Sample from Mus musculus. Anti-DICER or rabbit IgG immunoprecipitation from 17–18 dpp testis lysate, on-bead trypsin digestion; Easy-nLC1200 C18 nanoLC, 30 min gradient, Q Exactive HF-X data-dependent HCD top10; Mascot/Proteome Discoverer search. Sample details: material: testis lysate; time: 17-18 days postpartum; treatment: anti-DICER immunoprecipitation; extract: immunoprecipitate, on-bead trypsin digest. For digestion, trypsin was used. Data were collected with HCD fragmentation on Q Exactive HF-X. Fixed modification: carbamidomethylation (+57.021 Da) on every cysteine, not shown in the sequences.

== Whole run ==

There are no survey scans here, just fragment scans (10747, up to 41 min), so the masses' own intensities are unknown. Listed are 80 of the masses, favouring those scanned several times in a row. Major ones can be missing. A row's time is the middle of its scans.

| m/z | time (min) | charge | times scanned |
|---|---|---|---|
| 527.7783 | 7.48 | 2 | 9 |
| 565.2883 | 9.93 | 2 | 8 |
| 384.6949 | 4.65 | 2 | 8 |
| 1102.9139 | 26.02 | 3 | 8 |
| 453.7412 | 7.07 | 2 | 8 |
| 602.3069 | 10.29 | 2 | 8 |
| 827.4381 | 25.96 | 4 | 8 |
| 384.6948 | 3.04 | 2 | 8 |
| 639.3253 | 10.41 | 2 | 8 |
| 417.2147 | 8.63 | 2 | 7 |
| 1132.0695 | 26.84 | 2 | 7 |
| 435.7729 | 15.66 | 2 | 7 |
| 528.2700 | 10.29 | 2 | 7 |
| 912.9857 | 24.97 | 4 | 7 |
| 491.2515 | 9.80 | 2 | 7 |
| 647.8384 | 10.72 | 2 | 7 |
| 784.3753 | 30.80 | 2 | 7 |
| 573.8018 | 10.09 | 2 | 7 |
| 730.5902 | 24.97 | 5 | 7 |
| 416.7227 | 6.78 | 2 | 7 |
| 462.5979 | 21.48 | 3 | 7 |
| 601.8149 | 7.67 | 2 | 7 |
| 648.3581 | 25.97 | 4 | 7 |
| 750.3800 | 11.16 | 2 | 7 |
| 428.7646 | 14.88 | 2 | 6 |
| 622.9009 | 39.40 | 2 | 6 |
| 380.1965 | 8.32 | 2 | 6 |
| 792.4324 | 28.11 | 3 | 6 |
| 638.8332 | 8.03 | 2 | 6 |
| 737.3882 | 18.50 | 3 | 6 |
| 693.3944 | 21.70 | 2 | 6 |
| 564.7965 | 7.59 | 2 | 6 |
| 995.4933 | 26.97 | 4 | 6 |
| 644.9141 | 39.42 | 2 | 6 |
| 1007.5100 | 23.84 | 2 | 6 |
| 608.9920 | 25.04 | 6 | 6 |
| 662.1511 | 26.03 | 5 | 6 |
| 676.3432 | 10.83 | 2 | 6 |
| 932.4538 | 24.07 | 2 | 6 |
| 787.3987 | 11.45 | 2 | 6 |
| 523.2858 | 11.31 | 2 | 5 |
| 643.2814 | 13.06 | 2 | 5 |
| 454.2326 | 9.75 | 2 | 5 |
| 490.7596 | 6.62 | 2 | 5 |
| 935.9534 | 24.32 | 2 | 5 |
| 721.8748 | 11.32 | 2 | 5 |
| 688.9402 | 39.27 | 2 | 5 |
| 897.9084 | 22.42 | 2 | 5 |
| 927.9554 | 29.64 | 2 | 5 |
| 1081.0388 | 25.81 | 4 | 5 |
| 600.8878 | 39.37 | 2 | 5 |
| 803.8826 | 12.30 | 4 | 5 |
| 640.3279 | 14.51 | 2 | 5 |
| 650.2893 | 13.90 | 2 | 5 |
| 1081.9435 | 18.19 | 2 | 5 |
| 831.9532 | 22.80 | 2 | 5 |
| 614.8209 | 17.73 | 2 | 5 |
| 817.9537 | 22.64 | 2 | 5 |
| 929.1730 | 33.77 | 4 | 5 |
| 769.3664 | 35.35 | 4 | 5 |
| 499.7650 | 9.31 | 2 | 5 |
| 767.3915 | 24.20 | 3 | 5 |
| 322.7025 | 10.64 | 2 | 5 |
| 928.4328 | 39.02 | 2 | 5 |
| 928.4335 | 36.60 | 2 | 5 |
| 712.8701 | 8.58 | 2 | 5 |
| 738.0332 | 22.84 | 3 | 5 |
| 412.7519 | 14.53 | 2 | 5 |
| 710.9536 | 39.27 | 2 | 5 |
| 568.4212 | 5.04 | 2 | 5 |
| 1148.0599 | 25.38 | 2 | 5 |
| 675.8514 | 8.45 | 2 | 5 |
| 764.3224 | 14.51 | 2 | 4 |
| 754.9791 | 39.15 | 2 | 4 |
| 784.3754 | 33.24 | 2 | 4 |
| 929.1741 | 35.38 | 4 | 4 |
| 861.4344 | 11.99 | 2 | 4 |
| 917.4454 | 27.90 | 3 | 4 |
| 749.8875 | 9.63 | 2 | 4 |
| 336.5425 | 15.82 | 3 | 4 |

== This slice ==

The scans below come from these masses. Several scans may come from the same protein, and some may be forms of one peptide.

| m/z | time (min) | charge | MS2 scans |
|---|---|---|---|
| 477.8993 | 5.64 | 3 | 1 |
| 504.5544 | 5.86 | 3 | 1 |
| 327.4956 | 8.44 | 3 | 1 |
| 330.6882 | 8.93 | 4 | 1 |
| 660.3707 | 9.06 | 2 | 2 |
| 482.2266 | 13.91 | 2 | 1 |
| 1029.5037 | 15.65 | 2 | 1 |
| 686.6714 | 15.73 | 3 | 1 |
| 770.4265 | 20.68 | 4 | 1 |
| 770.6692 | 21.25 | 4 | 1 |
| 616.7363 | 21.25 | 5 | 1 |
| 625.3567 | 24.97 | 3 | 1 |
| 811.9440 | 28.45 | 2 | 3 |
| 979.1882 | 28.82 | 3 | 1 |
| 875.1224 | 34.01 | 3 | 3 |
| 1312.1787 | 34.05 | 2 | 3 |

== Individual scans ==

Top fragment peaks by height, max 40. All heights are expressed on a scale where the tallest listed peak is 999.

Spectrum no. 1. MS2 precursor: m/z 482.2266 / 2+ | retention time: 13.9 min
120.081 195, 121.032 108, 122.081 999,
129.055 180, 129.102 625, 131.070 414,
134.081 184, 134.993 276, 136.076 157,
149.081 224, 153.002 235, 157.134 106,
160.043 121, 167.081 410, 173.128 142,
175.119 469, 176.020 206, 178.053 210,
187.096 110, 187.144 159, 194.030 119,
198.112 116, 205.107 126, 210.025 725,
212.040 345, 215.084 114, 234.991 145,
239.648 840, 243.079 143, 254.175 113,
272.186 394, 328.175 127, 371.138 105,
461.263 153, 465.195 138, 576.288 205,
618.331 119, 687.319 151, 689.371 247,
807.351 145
What each peak is: {"175.12": "y_1", "243.08": "b_2", "371.14": "b_3", "461.26": "y_3-NH3", "576.29": "y_4-NH3", "215.08": "a_2", "120.08": "imm F"}
Matches:
* [-17.0265]-QMQDFRR (highly likely)

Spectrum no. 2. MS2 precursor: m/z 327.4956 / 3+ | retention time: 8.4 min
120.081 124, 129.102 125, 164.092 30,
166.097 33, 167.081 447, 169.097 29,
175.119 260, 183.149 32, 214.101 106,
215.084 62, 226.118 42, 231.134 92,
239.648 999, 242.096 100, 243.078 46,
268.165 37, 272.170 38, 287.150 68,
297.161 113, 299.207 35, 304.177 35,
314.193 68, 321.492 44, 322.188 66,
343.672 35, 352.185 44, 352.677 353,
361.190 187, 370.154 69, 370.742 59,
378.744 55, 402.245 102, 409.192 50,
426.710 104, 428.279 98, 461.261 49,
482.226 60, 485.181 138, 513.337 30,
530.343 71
What each peak is: {"175.12": "y_1", "239.65": "y_3²⁺", "297.16": "y_4²⁺", "361.19": "y_5²⁺", "426.71": "y_6²⁺", "314.19": "y_2-NH3", "461.26": "y_3-NH3", "231.13": "y_3-NH3²⁺", "352.19": "y_5-H2O²⁺", "352.68": "y_5-NH3²⁺", "242.10": "b_2-H2O", "243.08": "b_2-NH3", "370.15": "b_3-H2O", "485.18": "b_4-H2O", "321.49": "precursor-H2O³⁺", "304.18": "int FR", "120.08": "imm F"}
Matches:
* QMQDFRR (almost certain)

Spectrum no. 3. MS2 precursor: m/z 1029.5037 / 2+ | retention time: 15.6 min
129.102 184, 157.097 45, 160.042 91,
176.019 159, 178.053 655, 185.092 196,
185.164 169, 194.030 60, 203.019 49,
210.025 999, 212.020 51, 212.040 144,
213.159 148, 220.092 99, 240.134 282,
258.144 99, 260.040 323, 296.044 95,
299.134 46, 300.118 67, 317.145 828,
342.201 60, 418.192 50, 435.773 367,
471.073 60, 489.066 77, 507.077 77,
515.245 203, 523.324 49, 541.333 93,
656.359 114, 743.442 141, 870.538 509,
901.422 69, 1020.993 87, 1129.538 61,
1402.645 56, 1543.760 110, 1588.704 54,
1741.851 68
What each peak is: {"220.09": "y_2", "317.15": "y_3", "418.19": "y_4", "515.25": "y_5", "901.42": "y_8", "1129.54": "y_10", "1402.65": "y_12", "1588.70": "y_14", "213.16": "b_2", "342.20": "b_3", "541.33": "b_5", "656.36": "b_6", "1543.76": "b_13", "1741.85": "b_15", "299.13": "y_3-H2O", "300.12": "y_3-NH3", "523.32": "b_5-H2O", "185.16": "a_2", "1020.99": "precursor-NH3²⁺"}
Matches:
* IVEKADSWVEKEEPTPSN (almost certain)

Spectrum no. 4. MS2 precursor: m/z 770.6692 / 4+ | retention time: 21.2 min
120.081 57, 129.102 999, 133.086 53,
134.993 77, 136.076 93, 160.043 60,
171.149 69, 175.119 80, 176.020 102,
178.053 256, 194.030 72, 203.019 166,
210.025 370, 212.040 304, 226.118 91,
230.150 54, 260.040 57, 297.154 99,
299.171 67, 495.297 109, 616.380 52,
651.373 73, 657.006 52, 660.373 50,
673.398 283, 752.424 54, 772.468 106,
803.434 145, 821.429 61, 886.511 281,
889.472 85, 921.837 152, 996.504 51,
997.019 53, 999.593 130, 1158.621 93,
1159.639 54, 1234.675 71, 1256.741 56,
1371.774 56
What each peak is: {"175.12": "y_1", "616.38": "y_5", "673.40": "y_6", "772.47": "y_7", "886.51": "y_8", "999.59": "y_9", "1256.74": "y_12", "1371.77": "y_13", "803.43": "y_15²⁺", "889.47": "y_26³⁺", "921.84": "y_27³⁺", "299.17": "b_3-H2O", "226.12": "int PGA", "297.15": "int PGAA"}
Matches:
* STKPGAAPTEHKGLVPHN[+0.9840]GSLINVGSLLQR (highly likely)

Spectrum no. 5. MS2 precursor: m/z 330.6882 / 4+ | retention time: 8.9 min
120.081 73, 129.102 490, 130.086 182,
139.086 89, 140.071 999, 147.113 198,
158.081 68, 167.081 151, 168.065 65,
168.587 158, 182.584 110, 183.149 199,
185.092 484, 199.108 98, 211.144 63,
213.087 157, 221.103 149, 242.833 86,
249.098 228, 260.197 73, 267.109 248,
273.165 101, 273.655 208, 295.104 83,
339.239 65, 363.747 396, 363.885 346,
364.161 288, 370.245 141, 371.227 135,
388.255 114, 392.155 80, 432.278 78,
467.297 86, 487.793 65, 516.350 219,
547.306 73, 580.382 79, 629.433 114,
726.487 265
What each peak is: {"147.11": "y_1", "260.20": "y_2", "388.26": "y_3", "516.35": "y_4", "629.43": "y_5", "726.49": "y_6", "363.75": "y_6²⁺", "242.83": "y_6³⁺", "432.28": "y_7²⁺", "363.89": "y_9³⁺", "273.17": "y_9⁴⁺", "129.10": "y_1-H2O", "130.09": "y_1-NH3", "370.25": "y_3-H2O", "371.23": "y_3-NH3", "487.79": "y_8-H2O²⁺", "213.09": "b_2-H2O", "339.24": "int PLK", "364.16": "int PEH", "467.30": "int PLKQ", "580.38": "int PLKQL"}
Matches:
* ETPEHPLKQLK (almost certain)

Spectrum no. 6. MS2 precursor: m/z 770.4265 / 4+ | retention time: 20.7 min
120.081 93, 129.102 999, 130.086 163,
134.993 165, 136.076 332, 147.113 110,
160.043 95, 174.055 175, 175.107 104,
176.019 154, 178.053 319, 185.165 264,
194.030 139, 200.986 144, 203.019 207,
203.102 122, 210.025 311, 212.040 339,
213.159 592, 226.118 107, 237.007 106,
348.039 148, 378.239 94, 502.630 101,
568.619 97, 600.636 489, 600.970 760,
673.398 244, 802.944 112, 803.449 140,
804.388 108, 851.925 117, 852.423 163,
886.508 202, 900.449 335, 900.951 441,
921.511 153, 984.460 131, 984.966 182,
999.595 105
Compared with scan 4, the neutral mass is about 0.97 Da lighter. Shared peaks include that scan's y_6, y_8 and y_9. Shifted by that mass, divided by the ion's charge: that scan's y_15²⁺ to 802.94, y_27³⁺ to 921.51.
What each peak is: {"673.40": "y_6", "886.51": "y_8", "999.60": "y_9", "802.94": "y_15²⁺", "921.51": "y_27³⁺", "803.45": "y_15²⁺ 13C"}
Matches:
* STKPGAAPTEHKGLVPHNGSLINVGSLLQR (about even)

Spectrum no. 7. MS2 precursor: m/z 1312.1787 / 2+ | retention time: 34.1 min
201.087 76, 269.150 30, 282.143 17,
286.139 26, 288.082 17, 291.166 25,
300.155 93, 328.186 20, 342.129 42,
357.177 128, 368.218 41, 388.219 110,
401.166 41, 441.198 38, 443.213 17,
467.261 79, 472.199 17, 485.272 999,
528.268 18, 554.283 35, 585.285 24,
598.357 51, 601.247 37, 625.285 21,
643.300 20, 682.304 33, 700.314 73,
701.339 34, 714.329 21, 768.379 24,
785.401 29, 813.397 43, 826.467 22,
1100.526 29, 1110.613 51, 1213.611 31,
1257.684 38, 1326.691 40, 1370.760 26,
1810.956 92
What each peak is: {"291.17": "y_3", "388.22": "y_4", "485.27": "y_5", "598.36": "y_6", "826.47": "y_8", "1110.61": "y_11", "1257.68": "y_12", "1370.76": "y_13", "1810.96": "y_17", "201.09": "b_2", "300.16": "b_3", "528.27": "b_5", "700.31": "b_7", "813.40": "b_8", "467.26": "y_5-H2O", "282.14": "b_3-H2O", "625.29": "b_6-H2O", "682.30": "b_7-H2O", "785.40": "a_8", "286.14": "int DGL", "288.08": "int DDG", "328.19": "int VLD", "342.13": "int PED", "401.17": "int LDDG", "441.20": "int PEDV", "443.21": "int VLDD", "554.28": "int PEDVL"}
Matches:
* AEVLDDGLPEDVLFGNLDLLPPSGK (almost certain)

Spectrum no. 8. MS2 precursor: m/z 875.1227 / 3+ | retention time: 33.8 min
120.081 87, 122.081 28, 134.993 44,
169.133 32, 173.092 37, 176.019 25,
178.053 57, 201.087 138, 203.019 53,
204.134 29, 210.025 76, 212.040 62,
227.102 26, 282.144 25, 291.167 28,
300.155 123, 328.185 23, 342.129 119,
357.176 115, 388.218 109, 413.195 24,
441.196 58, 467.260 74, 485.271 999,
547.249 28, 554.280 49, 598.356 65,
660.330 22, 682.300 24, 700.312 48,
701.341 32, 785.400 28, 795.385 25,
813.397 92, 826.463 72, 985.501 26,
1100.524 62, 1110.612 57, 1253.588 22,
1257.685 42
The same neutral mass as scan 7, at another charge and at about the same time. The peaks in common include scan 7's b_8, y_3, y_4, y_5, y_6, y_8, y_11 and y_12.
What each peak is: {"204.13": "y_2", "291.17": "y_3", "388.22": "y_4", "485.27": "y_5", "598.36": "y_6", "826.46": "y_8", "1110.61": "y_11", "1257.69": "y_12", "201.09": "b_2", "300.16": "b_3", "700.31": "b_7", "813.40": "b_8", "1253.59": "b_12", "467.26": "y_5-H2O", "282.14": "b_3-H2O", "682.30": "b_7-H2O", "795.39": "b_8-H2O", "173.09": "a_2", "785.40": "a_8", "227.10": "int PE", "328.19": "int VLD", "342.13": "int PED", "441.20": "int PEDV", "554.28": "int PEDVL", "120.08": "imm F"}
Matches:
* AEVLDDGLPEDVLFGNLDLLPPSGK (almost certain)

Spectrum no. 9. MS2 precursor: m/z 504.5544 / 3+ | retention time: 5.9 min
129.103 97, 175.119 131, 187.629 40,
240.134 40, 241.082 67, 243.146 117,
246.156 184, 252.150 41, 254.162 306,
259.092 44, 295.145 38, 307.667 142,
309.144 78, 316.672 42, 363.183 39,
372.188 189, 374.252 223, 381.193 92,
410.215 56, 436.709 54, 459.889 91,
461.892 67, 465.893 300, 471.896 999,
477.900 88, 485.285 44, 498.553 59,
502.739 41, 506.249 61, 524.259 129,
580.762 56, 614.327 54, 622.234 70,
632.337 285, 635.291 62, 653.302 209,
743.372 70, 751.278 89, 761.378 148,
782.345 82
What each peak is: {"175.12": "y_1", "246.16": "y_2", "374.25": "y_3", "187.63": "y_3²⁺", "252.15": "y_4²⁺", "632.34": "y_5", "316.67": "y_5²⁺", "761.38": "y_6", "381.19": "y_6²⁺", "502.74": "y_9²⁺", "254.16": "b_2", "622.23": "b_6", "751.28": "b_7", "485.29": "y_4-H2O", "243.15": "y_4-H2O²⁺", "614.33": "y_5-H2O", "307.67": "y_5-H2O²⁺", "743.37": "y_6-H2O", "372.19": "y_6-H2O²⁺", "436.71": "y_7-H2O²⁺", "580.76": "y_11-H3PO4²⁺", "410.22": "b_4-H3PO4", "524.26": "b_6-H3PO4", "653.30": "b_7-H3PO4", "782.35": "b_8-H3PO4", "471.90": "precursor-H3PO4³⁺", "498.55": "precursor-H2O³⁺", "241.08": "int EE-H2O", "259.09": "int EE"}
Matches:
* RPSS[+79.9663]GGEEEEKAR (about even)
* RPS[+79.9663]SGGEEEEKAR (about even)

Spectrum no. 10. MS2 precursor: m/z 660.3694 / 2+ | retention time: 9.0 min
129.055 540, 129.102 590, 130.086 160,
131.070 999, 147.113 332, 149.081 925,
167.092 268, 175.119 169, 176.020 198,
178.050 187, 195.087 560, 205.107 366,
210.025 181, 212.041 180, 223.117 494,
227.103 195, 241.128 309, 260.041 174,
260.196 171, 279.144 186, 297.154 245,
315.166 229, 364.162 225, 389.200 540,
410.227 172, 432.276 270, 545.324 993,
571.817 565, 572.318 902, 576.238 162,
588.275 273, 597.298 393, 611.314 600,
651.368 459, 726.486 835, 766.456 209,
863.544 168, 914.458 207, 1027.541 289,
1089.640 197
Same neutral mass as scan 5, in a different charge state and at about the same time. The peaks in common include scan 5's y_1, y_2, y_6 and y_7²⁺.
What each peak is: {"147.11": "y_1", "260.20": "y_2", "726.49": "y_6", "863.54": "y_7", "432.28": "y_7²⁺", "1089.64": "y_9", "545.32": "y_9²⁺", "129.10": "y_1-H2O", "130.09": "y_1-NH3", "576.24": "b_5-H2O", "651.37": "precursor-H2O²⁺", "364.16": "int PEH"}
Matches:
* ETPEHPLKQLK (almost certain)

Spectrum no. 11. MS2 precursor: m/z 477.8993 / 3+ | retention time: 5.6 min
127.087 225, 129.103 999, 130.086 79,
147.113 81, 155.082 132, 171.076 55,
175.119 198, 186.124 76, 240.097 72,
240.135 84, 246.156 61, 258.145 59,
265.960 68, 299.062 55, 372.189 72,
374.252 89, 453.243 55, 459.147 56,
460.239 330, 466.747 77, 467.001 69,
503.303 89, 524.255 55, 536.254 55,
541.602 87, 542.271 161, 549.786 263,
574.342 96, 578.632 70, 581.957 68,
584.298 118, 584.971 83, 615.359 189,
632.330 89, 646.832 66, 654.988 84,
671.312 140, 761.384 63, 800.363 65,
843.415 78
What each peak is: {"175.12": "y_1", "246.16": "y_2", "374.25": "y_3", "503.30": "y_4", "632.33": "y_5", "761.38": "y_6", "542.27": "b_6", "671.31": "b_7", "800.36": "b_8", "372.19": "y_6-H2O²⁺", "524.26": "b_6-H2O"}
Matches:
* RPSSGGEEEEKAR (almost certain)

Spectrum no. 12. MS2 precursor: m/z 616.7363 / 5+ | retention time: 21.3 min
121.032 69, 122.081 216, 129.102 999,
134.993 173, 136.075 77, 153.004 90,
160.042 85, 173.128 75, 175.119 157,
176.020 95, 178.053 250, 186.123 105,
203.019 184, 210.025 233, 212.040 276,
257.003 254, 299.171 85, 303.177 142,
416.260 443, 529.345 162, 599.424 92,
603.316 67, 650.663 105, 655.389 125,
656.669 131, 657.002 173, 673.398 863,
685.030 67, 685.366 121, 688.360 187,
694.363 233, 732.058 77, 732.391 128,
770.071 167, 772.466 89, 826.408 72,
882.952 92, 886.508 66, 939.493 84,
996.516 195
Same neutral mass as scan 4, in a different charge state and at about the same time. Recurring here: scan 4's y_1, y_6, y_7 and y_8.
What each peak is: {"175.12": "y_1", "303.18": "y_2", "416.26": "y_3", "529.35": "y_4", "673.40": "y_6", "772.47": "y_7", "886.51": "y_8", "603.32": "b_12²⁺", "656.67": "b_20³⁺", "694.36": "b_21³⁺", "732.06": "b_22³⁺", "770.07": "b_23³⁺", "655.39": "y_6-H2O", "299.17": "b_3-H2O", "186.12": "int KG", "657.00": "b_20³⁺ 13C", "732.39": "b_22³⁺ 13C"}
Matches:
* STKPGAAPTEHKGLVPHN[+0.9840]GSLINVGSLLQR (more likely than not)

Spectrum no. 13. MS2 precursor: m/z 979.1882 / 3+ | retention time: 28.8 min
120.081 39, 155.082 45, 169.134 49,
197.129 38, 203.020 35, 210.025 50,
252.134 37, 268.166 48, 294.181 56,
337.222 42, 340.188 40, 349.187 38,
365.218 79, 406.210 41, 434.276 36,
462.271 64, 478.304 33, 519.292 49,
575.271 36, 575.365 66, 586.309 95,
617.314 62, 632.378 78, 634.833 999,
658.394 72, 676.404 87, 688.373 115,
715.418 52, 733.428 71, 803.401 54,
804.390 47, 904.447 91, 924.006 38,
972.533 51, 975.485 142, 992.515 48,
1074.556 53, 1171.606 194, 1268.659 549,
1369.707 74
What each peak is: {"688.37": "y_6", "803.40": "y_7", "904.45": "y_8", "975.49": "y_9", "1074.56": "y_10", "1171.61": "y_11", "586.31": "y_11²⁺", "1268.66": "y_12", "634.83": "y_12²⁺", "1369.71": "y_13", "924.01": "y_18²⁺", "972.53": "y_19²⁺", "804.39": "b_9-H2O", "155.08": "int GP", "169.13": "int PV-CO", "197.13": "int PV", "252.13": "int GPP", "268.17": "int LGP", "294.18": "int PPV", "349.19": "int GPPP", "365.22": "int LGPP", "462.27": "int PPPGL", "478.30": "int PPGLL", "120.08": "imm F"}
Matches:
* FSGAASTSLLGPPPGLLTPPVATDLSQNAR (highly likely)

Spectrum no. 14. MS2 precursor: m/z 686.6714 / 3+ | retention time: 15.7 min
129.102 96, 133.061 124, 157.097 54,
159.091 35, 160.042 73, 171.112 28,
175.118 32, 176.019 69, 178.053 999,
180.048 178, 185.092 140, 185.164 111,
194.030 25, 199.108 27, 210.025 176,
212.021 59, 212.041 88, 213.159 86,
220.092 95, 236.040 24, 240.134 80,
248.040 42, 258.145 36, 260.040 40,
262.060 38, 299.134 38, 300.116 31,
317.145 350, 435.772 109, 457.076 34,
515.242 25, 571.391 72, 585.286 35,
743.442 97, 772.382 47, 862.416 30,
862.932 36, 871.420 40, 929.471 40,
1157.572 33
The same neutral mass as scan 3, in a different charge state and at about the same time. Recurring here: scan 3's b_2, y_2, y_3 and y_5.
What each peak is: {"133.06": "y_1", "220.09": "y_2", "317.15": "y_3", "515.24": "y_5", "213.16": "b_2", "929.47": "b_8", "1157.57": "b_10", "772.38": "b_13²⁺", "299.13": "y_3-H2O", "300.12": "y_3-NH3", "185.16": "a_2", "159.09": "imm W"}
Matches:
* IVEKADSWVEKEEPTPSN (highly likely)

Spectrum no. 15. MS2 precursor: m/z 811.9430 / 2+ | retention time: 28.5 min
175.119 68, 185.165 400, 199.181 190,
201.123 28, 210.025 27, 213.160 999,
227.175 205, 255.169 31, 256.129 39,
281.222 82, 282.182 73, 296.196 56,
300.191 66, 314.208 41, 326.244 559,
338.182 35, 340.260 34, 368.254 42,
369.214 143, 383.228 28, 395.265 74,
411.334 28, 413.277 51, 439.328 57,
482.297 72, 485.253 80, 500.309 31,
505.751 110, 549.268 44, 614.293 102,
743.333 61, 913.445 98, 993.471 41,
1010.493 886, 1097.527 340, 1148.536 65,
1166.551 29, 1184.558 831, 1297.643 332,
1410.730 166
What each peak is: {"175.12": "y_1", "338.18": "y_2", "485.25": "y_3", "614.29": "y_4", "743.33": "y_5", "913.45": "y_7", "1010.49": "y_8", "505.75": "y_8²⁺", "1097.53": "y_9", "549.27": "y_9²⁺", "1184.56": "y_10", "1297.64": "y_11", "1410.73": "y_12", "213.16": "b_2", "326.24": "b_3", "439.33": "b_4", "993.47": "y_8-NH3", "1166.55": "y_10-H2O", "185.17": "a_2", "411.33": "a_4", "199.18": "int LL-CO", "201.12": "int LS", "227.18": "int LL", "296.20": "int LLS-H2O", "314.21": "int LLS", "340.26": "int LLL"}
Matches:
* VLLLSSPGLEEFYR (almost certain)

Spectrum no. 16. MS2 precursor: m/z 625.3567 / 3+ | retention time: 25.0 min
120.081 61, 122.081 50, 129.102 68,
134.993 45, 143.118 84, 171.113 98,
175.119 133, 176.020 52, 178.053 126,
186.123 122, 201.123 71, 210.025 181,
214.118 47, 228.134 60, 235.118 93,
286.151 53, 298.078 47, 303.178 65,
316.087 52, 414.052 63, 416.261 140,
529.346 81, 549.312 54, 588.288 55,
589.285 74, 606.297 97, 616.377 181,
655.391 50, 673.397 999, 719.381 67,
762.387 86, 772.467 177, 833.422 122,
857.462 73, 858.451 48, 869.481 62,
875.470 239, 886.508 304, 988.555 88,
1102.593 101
Relative to scan 4, this peptide measures about 1205.60 Da lighter. The peaks in common include that scan's y_1, y_5, y_6, y_7 and y_8.
What each peak is: {"175.12": "y_1", "303.18": "y_2", "416.26": "y_3", "529.35": "y_4", "616.38": "y_5", "673.40": "y_6", "772.47": "y_7", "886.51": "y_8", "171.11": "b_2", "762.39": "b_8", "875.47": "b_9", "988.56": "b_10", "1102.59": "b_11", "286.15": "y_2-NH3", "655.39": "y_6-H2O", "869.48": "y_8-NH3", "857.46": "b_9-H2O", "858.45": "b_9-NH3", "143.12": "a_2", "186.12": "int NV-CO", "201.12": "int SL", "214.12": "int NV", "228.13": "int IN", "235.12": "int PH", "606.30": "int PHNGSL"}
Matches:
* GLVPHNGSLINVGSLLQR (almost certain)

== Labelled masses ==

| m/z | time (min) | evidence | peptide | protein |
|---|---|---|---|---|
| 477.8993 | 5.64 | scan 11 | RPSSGGEEEEKAR | Ccar2 |
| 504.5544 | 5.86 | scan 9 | RPSS[+79.9663]GGEEEEKAR (site uncertain) | Ccar2 |
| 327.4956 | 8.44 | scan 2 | QMQDFRR | Ccar2 |
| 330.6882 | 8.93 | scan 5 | ETPEHPLKQLK | Ccar2 |
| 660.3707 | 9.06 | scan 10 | ETPEHPLKQLK | Ccar2 |
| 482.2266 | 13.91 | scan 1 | [-17.0265]-QMQDFRR | Ccar2 |
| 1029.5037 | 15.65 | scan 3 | IVEKADSWVEKEEPTPSN | Ccar2 |
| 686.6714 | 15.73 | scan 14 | IVEKADSWVEKEEPTPSN | Ccar2 |
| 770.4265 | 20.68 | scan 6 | STKPGAAPTEHKGLVPHNGSLINVGSLLQR (uncertain) | Ccar2, if the peptide is right |
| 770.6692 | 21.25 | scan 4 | STKPGAAPTEHKGLVPHN[+0.9840]GSLINVGSLLQR | Ccar2 |
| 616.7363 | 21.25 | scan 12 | STKPGAAPTEHKGLVPHN[+0.9840]GSLINVGSLLQR (uncertain) | Ccar2, if the peptide is right |
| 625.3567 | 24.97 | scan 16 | GLVPHNGSLINVGSLLQR | Ccar2 |
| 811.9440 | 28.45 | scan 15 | VLLLSSPGLEEFYR | Ccar2 |
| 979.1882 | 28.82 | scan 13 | FSGAASTSLLGPPPGLLTPPVATDLSQNAR | Ccar2 |
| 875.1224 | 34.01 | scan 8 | AEVLDDGLPEDVLFGNLDLLPPSGK | Ccar2 |
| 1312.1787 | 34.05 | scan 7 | AEVLDDGLPEDVLFGNLDLLPPSGK | Ccar2 |

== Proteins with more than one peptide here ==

- Scans 1, 2, 3, 4, 5, 7, 8, 9, 10, 11, 13, 14, 15 and 16: 9 peptides of Cell cycle and apoptosis regulator protein 2 (Ccar2, Q8VDP4). These scans cover residues 18-47, 310-323, 337-347, 623-635, 763-817, 887-893 and 905-922 of its 922 residues. Scans 6 and 12 may belong here too.